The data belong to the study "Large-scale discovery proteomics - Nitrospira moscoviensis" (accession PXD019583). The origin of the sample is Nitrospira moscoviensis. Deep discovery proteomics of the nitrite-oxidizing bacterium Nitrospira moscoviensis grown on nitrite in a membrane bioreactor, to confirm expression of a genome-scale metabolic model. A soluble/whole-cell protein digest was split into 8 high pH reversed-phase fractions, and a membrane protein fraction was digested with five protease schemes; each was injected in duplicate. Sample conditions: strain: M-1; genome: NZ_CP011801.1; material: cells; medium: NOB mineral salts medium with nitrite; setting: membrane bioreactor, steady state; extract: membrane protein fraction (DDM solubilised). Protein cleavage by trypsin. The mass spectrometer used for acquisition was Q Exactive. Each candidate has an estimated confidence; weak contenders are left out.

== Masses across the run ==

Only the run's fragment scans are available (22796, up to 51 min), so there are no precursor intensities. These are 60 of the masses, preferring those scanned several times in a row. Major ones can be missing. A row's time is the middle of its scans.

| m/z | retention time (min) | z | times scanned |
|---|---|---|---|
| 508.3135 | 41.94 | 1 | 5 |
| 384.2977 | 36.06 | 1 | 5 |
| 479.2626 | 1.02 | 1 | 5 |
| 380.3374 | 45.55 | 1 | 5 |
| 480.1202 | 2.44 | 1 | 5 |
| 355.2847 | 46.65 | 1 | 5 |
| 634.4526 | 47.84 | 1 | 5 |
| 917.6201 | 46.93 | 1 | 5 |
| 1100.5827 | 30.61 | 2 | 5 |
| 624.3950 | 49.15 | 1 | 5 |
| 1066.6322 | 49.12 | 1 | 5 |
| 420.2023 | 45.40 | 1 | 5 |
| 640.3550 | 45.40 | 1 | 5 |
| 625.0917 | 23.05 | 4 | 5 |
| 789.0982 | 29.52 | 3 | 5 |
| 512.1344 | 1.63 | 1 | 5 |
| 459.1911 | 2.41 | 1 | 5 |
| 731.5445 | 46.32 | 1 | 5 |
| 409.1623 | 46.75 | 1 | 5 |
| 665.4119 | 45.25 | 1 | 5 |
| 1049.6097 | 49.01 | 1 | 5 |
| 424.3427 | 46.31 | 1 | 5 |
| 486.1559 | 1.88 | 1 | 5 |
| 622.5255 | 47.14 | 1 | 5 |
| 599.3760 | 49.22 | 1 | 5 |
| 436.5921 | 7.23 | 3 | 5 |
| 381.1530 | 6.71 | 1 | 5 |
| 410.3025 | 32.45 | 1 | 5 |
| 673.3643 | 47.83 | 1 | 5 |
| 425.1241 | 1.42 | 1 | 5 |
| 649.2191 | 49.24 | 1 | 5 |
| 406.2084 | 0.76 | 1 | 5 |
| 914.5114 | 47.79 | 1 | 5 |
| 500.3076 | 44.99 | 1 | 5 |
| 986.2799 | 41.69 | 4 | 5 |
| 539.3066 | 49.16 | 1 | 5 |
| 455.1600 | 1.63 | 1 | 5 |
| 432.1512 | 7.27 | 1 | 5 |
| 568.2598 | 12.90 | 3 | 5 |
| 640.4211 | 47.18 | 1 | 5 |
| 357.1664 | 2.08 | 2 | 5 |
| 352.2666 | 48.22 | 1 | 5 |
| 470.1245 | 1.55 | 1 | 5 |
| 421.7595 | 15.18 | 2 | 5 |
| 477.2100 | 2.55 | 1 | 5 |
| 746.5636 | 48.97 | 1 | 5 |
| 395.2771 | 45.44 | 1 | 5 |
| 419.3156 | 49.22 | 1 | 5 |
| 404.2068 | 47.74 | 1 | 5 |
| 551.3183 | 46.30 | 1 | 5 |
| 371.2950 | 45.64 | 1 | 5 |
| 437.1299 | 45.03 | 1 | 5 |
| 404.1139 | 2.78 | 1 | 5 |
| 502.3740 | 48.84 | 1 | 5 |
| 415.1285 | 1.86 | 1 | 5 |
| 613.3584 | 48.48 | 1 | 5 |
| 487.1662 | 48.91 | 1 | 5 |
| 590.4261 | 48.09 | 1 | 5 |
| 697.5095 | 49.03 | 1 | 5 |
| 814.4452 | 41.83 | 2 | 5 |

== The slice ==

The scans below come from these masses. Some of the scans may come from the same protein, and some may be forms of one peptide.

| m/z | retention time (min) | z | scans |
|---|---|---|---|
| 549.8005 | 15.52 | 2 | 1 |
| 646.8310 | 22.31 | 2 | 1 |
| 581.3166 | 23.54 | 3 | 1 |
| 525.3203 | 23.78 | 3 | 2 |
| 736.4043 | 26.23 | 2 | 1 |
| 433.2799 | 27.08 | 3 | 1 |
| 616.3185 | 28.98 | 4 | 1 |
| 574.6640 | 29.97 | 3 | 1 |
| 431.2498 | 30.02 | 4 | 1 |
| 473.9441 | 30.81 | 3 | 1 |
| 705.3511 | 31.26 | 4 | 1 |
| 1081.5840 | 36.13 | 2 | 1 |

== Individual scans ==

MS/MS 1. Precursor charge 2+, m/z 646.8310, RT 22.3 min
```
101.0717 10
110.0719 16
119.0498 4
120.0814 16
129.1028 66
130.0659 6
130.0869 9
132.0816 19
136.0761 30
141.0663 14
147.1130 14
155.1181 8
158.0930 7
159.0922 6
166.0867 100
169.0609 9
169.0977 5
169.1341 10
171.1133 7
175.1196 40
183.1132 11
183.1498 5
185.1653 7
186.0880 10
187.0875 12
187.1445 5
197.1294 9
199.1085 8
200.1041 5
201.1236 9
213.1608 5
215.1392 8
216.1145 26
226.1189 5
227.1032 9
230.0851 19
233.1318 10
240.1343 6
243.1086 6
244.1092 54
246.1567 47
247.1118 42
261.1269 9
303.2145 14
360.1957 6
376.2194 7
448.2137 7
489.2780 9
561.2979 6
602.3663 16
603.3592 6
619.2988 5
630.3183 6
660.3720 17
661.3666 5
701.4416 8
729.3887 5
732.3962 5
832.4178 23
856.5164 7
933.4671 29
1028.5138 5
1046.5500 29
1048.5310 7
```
Matched peaks:
- y1 +R, 175.1196
- y2 +A, 246.1567
- y4 +SD, 448.2137
- y5 +L, 561.2979
- y6 +V, 660.3720
- y8 +GD, 832.4178
- y9 +T, 933.4671
- y10 +L, 1046.5500
- b2 +VM[Oxidation], 247.1118
- b3 +L, 360.1957
- y1-17, 158.0930
- b2-64, 183.1132
Suggested sequence: VM[Oxidation]LTGDVLSDAR
Reliability: 0.99
Source protein: Protein translocase subunit SecD (secD, A0A0K2GGE0)

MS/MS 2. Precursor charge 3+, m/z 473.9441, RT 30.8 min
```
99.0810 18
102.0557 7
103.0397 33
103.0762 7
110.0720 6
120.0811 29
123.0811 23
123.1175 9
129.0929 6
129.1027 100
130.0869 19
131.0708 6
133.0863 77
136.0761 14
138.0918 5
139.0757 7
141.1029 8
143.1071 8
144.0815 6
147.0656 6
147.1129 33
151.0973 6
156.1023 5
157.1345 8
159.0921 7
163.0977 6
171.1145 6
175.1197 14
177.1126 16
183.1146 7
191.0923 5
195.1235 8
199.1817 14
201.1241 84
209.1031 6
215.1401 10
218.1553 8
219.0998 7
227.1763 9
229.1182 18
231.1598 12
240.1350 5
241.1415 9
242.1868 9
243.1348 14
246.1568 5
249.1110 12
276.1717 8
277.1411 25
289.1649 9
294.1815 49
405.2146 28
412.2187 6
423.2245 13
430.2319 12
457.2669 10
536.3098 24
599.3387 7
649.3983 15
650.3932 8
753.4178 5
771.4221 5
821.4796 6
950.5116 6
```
Matched peaks:
- y1 +K, 147.1129
- y2 +F, 294.1815
- y3 +E, 423.2245
- y4 +L, 536.3098
- y5 +L, 649.3983
- y7 +TA, 821.4796
- y8 +E, 950.5116
- b2 +DL, 229.1182
- b5 +IKE, 599.3387
- b7 +TA, 771.4221
- y1-18, 129.1027
- y1-17, 130.0869
- y2-18, 276.1717
- y3-18, 405.2146
- b7-18, 753.4178
- a2, 201.1241
- internal-KETA, 430.2319
- imm. E, 102.0557
- imm. F, 120.0811
Suggested sequence: DLIKETALLEFK
Reliability: 0.99
Source protein: Protein translocase subunit SecD (secD, A0A0K2GGE0)

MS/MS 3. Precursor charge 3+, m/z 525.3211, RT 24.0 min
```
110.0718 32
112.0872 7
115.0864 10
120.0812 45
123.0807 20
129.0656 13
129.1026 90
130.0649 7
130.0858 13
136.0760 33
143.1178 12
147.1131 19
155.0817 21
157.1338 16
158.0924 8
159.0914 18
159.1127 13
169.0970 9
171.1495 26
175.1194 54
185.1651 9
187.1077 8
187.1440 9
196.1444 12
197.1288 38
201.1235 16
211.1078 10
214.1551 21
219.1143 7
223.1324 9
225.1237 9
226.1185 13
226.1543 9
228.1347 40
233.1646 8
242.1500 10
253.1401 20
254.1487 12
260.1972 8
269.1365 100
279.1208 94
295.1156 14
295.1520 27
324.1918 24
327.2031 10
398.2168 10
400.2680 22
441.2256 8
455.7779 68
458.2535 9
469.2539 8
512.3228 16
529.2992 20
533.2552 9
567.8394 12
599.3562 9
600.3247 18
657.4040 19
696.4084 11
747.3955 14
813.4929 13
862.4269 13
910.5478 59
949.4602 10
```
Matched peaks:
- y1 +R, 175.1194
- y3 +PK, 400.2680
- y5 +KE, 657.4040
- y7 +GV, 813.4929
- y8 +P, 910.5478
- y8^2+, 455.7779
- y9^2+ +L, 512.3228
- b2 +[Gln->pyro-Glu]-QI, 225.1237
- b3 +V, 324.1918
- y1-17, 158.0924
- y10-17^2+, 567.8394
- a2, 197.1288
- internal-PGV, 254.1487
- internal-VVQ, 327.2031
- imm. R-17, 112.0872
Suggested sequence: [Gln->pyro-Glu]-QIVVQLPGVKEPKR
Reliability: 0.99
Source protein: Protein translocase subunit SecD (secD, A0A0K2GGE0)

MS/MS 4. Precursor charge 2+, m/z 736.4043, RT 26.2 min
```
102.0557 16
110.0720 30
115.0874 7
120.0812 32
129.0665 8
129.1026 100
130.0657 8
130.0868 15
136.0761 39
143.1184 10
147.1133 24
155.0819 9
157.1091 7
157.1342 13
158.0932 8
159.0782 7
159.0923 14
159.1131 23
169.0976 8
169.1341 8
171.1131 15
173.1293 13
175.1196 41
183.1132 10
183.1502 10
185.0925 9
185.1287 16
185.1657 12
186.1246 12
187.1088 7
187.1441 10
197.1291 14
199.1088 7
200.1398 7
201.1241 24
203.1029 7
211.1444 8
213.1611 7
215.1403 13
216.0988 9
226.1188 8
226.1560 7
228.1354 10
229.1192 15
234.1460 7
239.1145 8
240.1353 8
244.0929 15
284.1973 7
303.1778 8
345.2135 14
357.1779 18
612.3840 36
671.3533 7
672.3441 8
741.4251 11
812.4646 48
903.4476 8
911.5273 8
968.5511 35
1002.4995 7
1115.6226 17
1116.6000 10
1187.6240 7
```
Matched peaks:
- y1 +R, 175.1196
- y2 +Q, 303.1778
- y5 +PLV, 612.3840
- y6 +E, 741.4251
- y7 +A, 812.4646
- y8 +V, 911.5273
- y9 +G, 968.5511
- y10 +F, 1115.6226
- b2 +ID, 229.1192
- b3 +Q, 357.1779
- y1-18, 157.1091
- y1-17, 158.0932
- a2, 201.1241
- internal-GVA, 228.1354
- imm. E, 102.0557
- imm. F, 120.0812
Suggested sequence: IDQFGVAEPLVQR
Reliability: 0.99
Source protein: Protein translocase subunit SecD (secD, A0A0K2GGE0)

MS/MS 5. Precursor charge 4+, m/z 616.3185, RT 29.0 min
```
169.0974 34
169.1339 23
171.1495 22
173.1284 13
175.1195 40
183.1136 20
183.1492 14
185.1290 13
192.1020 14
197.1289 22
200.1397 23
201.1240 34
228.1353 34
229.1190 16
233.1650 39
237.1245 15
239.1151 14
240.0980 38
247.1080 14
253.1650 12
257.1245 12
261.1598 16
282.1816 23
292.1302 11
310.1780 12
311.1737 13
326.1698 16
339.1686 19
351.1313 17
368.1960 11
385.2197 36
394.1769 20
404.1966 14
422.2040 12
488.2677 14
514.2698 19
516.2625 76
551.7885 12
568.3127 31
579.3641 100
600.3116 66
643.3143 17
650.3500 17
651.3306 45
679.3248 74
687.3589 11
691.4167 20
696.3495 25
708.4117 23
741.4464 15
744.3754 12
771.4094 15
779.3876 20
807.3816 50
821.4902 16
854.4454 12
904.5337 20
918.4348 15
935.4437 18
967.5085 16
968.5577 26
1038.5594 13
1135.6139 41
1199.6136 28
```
Matched peaks: nothing assigned
Suggested sequence: none found

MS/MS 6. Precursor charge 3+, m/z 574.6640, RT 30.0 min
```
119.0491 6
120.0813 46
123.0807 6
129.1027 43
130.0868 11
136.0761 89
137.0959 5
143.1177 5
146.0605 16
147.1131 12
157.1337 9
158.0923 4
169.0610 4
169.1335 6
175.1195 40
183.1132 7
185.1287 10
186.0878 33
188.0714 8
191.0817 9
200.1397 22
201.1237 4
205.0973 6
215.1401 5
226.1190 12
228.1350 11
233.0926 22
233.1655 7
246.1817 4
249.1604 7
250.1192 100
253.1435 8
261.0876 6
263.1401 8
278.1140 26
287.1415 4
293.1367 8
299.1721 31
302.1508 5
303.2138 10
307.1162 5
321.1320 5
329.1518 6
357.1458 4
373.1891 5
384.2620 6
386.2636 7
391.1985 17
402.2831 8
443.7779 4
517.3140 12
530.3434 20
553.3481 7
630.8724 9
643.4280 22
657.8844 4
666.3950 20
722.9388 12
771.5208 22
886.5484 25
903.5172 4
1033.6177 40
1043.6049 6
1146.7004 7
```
Matched peaks:
- y1 +R, 175.1195
- y2 +K, 303.2138
- y3 +V, 402.2831
- y4 +Q, 530.3434
- y5 +L, 643.4280
- y6 +K, 771.5208
- y6^2+, 386.2636
- y7 +D, 886.5484
- y7^2+, 443.7779
- y8 +F, 1033.6177
- y8^2+, 517.3140
- y9 +I, 1146.7004
- y10^2+ +N, 630.8724
- y11^2+ +A, 666.3950
- y12^2+ +L, 722.9388
- b2 +NY, 278.1140
- b3 +L, 391.1985
- y1-17, 158.0923
- y11-17^2+, 657.8844
- b2-17, 261.0876
- b3-18, 373.1891
- a2, 250.1192
- internal-LA-28, 157.1337
- internal-LA, 185.1287
- internal-AN, 186.0878
- internal-NI-28, 200.1397
- internal-NI, 228.1350
- internal-LAN, 299.1721
- imm. F, 120.0813
- imm. Y, 136.0761
Suggested sequence: NYLANIFDKLQVKR
Reliability: 0.99
Source protein: Transcriptional regulatory protein DevR (DosR) (devR, A0A0K2G7Q0)

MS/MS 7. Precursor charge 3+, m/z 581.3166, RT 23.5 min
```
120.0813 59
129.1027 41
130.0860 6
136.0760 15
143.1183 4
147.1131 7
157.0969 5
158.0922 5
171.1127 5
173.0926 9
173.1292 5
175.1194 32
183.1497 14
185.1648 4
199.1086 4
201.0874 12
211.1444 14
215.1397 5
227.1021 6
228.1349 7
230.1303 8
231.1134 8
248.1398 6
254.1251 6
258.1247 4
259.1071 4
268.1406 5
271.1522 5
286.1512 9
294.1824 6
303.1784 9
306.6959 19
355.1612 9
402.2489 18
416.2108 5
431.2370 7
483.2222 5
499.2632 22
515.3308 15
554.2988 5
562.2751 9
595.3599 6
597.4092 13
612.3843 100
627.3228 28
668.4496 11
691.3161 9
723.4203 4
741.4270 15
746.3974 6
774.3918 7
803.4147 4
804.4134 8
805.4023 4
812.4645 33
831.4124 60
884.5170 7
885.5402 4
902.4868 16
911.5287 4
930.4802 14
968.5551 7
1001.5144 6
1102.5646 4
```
Relative to scan 4, this peptide measures about 270.13 Da heavier. The peaks in common include that scan's y1, y2, y5, y6, y7, y8 and y9. Shifted by that mass: that scan's b2 to 499.2632 (b4 here), b3 to 627.3228 (b5 here).
Matched peaks:
- y1 +R, 175.1194
- y2 +Q, 303.1784
- y3 +V, 402.2489
- y4 +L, 515.3308
- y5 +P, 612.3843
- y5^2+, 306.6959
- y6 +E, 741.4270
- y7 +A, 812.4645
- y8 +V, 911.5287
- y9 +G, 968.5551
- b2 +NR, 271.1522
- b4 +ID, 499.2632
- b5 +Q, 627.3228
- b6 +F, 774.3918
- b7 +G, 831.4124
- b7^2+, 416.2108
- b8 +V, 930.4802
- b9 +A, 1001.5144
- y1-17, 158.0922
- y2-17, 286.1512
- y5-17, 595.3599
- y6-18, 723.4203
- b2-17, 254.1251
- a6, 746.3974
- a7, 803.4147
- a8, 902.4868
- internal-GV-28, 129.1027
- internal-VA-28, 143.1183
- internal-GV, 157.0969
- internal-VA, 171.1127
- internal-AE-28, 173.0926
- internal-PL-28, 183.1497
- internal-EP-28, 199.1086
- internal-AE, 201.0874
- internal-PL, 211.1444
- internal-EP, 227.1021
- internal-VQ, 228.1349
- imm. F, 120.0813
Suggested sequence: NRIDQFGVAEPLVQR
Reliability: 0.99
Source protein: Protein translocase subunit SecD (secD, A0A0K2GGE0)

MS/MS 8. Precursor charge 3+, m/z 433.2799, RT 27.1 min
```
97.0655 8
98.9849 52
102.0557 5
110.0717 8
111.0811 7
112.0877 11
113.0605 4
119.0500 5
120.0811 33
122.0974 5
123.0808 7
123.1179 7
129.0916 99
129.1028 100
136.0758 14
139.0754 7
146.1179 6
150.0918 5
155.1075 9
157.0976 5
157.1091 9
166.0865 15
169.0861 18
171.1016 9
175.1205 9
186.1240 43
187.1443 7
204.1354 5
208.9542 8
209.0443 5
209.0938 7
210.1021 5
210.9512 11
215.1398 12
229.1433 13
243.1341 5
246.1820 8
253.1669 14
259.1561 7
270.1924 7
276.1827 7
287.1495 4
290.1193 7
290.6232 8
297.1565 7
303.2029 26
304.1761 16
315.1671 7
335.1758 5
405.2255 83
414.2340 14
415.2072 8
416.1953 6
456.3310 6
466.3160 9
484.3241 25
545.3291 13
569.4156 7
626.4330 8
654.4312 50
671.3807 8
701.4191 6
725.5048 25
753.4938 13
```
Matched peaks: nothing assigned
Suggested sequence: none found

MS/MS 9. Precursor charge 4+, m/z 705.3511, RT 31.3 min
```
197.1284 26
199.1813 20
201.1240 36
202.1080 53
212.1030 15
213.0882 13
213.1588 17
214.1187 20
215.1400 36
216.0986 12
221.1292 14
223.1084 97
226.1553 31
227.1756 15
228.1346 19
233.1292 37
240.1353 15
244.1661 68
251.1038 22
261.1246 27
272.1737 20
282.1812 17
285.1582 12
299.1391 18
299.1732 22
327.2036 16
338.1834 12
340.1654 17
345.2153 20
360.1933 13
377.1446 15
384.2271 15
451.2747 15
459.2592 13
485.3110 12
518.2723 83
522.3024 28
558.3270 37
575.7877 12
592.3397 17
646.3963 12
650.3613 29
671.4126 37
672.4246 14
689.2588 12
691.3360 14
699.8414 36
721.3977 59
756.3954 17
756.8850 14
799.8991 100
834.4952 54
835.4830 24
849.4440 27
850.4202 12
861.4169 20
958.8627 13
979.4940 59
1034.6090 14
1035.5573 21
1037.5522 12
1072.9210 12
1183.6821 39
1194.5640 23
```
Matched peaks:
- y7, 850.4202
- y9^2+ +GK, 518.2723
- y10^2+ +D, 575.7877
- y12^2+ +TF, 699.8414
- y13^2+ +I, 756.3954
- y14^2+ +S, 799.8991
- y15^2+ +V, 849.4440
- y17^2+ +PY, 979.4940
- b8, 861.4169
- y12-17^2+, 691.3360
- b3-18, 282.1812
- internal-IGQ, 299.1732
- internal-PYV, 360.1933
- internal-FND, 377.1446
Suggested sequence: VSIGQFNDPYVSITFDGKGGREFER
Reliability: 0.90
Source protein: Protein translocase subunit SecD (secD, A0A0K2GGE0)
Further peaks fit a co-eluting peptide: TSDTAGDGTTTATVLAQAIYR [z=3] - y2 338.1834, y4 522.3024, y5 650.3613, y6 721.3977, y9 1034.6090

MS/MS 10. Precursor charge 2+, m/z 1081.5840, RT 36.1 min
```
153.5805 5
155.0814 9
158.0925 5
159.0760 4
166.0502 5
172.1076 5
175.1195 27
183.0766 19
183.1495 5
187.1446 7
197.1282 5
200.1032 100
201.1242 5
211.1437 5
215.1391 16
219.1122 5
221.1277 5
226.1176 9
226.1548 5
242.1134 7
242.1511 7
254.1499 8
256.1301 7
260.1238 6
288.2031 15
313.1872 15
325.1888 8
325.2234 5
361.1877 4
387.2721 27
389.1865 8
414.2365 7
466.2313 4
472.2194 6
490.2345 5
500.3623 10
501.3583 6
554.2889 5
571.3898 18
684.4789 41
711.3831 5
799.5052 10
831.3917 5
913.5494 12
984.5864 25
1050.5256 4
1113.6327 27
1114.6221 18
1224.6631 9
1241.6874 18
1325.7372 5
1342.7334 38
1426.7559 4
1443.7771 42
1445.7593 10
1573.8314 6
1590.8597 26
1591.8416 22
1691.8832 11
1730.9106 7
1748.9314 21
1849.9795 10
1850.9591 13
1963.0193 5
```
Matched peaks:
- y1 +R, 175.1195
- y2 +L, 288.2031
- y3 +V, 387.2721
- y4 +I, 500.3623
- y5 +A, 571.3898
- y6 +L, 684.4789
- y7 +D, 799.5052
- y8 +N, 913.5494
- y9 +A, 984.5864
- y10 +E, 1113.6327
- y11 +Q, 1241.6874
- y12 +T, 1342.7334
- y13 +T, 1443.7771
- y14 +F, 1590.8597
- y15 +T, 1691.8832
- y16 +G, 1748.9314
- y17 +T, 1849.9795
- b2 +AQ, 200.1032
- b3 +I, 313.1872
- b4 +T, 414.2365
- y1-17, 158.0925
- y11-17, 1224.6631
- y13-17, 1426.7559
- y14-17, 1573.8314
- y16-18, 1730.9106
- b2-17, 183.0766
- b6-18, 554.2889
- a2, 172.1076
- internal-TG, 159.0760
- internal-IT-28, 187.1446
- internal-IT-18, 197.1282
- internal-IT, 215.1391
- internal-TGT-18, 242.1134
- internal-QI, 242.1511
- internal-TGT, 260.1238
Suggested sequence: AQITGTFTTQEANDLAIVLR
Reliability: 0.99
Source protein: Protein translocase subunit SecD (secD, A0A0K2GGE0)

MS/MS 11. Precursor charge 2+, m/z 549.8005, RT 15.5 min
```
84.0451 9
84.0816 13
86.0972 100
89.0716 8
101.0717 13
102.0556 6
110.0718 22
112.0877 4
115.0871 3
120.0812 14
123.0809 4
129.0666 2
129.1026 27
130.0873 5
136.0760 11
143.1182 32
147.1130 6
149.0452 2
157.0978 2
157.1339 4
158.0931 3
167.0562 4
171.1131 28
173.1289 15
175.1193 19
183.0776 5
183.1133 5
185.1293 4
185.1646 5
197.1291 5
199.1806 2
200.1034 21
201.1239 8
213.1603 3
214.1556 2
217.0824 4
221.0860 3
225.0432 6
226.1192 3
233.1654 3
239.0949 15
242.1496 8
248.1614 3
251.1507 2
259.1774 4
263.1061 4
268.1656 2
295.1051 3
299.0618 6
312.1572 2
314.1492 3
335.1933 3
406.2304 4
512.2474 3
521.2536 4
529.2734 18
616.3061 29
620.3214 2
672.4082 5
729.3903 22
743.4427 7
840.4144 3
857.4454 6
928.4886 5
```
Matched peaks:
- y1 +R, 175.1193
- y4 +PQE, 529.2734
- y5 +S, 616.3061
- y6 +L, 729.3903
- y7 +Q, 857.4454
- y8 +A, 928.4886
- b2 +GL, 171.1131
- b3 +A, 242.1496
- y1-17, 158.0931
- y4-17, 512.2474
- y7-17, 840.4144
- a2, 143.1182
- a3, 214.1556
- internal-LA-28, 157.1339
- internal-LA, 185.1293
- internal-AQ, 200.1034
- internal-PQ, 226.1192
- imm. E-18, 84.0451
- imm. L/I, 86.0972
- imm. Q, 101.0717
- imm. E, 102.0556
- imm. R-17, 112.0877
Suggested sequence: GLAQLSPQER
Reliability: 0.99
Source protein: Transcriptional regulatory protein DevR (DosR) (devR, A0A0K2G7Q0)
Further peaks fit a co-eluting peptide: ISEFVDASTK [z=2] - y1 147.1130, b2 201.1239, y2 248.1614, y3 335.1933, y4 406.2304, y5 521.2536, y6 620.3214

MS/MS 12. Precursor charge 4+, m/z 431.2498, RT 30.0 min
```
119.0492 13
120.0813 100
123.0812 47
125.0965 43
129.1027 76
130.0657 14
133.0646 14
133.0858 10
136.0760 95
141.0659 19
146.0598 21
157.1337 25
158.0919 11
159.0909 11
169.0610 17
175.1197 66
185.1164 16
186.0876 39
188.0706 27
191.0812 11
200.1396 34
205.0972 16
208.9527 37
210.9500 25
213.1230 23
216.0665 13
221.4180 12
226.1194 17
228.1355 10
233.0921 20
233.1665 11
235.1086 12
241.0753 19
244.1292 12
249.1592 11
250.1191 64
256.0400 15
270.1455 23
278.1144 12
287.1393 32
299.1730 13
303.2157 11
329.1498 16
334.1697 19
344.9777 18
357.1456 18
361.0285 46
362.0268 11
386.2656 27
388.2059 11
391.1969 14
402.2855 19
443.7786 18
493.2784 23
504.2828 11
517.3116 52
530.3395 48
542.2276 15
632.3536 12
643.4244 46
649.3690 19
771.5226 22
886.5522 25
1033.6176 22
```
The same neutral mass as scan 6, in a different charge state and at about the same time. Shared peaks include scan 6's y4, y5, y6, y6^2+, y7, y7^2+, y8 and y8^2+.
Matched peaks:
- y1 +R, 175.1197
- y2 +K, 303.2157
- y3 +V, 402.2855
- y4 +Q, 530.3395
- y5 +L, 643.4244
- y6 +K, 771.5226
- y6^2+, 386.2656
- y7 +D, 886.5522
- y7^2+, 443.7786
- y8 +F, 1033.6176
- y8^2+, 517.3116
- b2 +NY, 278.1144
- b3 +L, 391.1969
- y1-17, 158.0919
- a2, 250.1191
- internal-LAN, 299.1730
- internal-IFDK, 504.2828
- imm. F, 120.0813
- imm. Y, 136.0760
Suggested sequence: NYLANIFDKLQVKR
Reliability: 0.99
Source protein: Transcriptional regulatory protein DevR (DosR) (devR, A0A0K2G7Q0)

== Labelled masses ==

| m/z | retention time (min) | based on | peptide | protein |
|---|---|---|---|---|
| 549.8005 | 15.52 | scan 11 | GLAQLSPQER | devR |
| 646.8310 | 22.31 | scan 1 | VM[Oxidation]LTGDVLSDAR | secD |
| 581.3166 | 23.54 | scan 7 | NRIDQFGVAEPLVQR | secD |
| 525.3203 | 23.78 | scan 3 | [Gln->pyro-Glu]-QIVVQLPGVKEPKR | secD |
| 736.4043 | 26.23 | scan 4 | IDQFGVAEPLVQR | secD |
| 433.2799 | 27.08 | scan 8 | unknown | - |
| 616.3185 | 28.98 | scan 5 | unknown | - |
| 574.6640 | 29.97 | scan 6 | NYLANIFDKLQVKR | devR |
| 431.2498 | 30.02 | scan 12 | NYLANIFDKLQVKR | devR |
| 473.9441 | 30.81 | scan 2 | DLIKETALLEFK | secD |
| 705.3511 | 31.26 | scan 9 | VSIGQFNDPYVSITFDGKGGREFER | secD |
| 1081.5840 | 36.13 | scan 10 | AQITGTFTTQEANDLAIVLR | secD |

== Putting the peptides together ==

- Scans 1, 2, 3, 4, 7, 9 and 10: 7 peptides of Protein translocase subunit SecD (secD, A0A0K2GGE0). These scans cover residues 162-176, 181-194, 197-208, 270-306 and 339-358 of its 547 residues.
- Scans 6, 11 and 12: 2 peptides of Transcriptional regulatory protein DevR (DosR) (devR, A0A0K2G7Q0). These scans cover residues 153-162 and 190-203 of its 224 residues.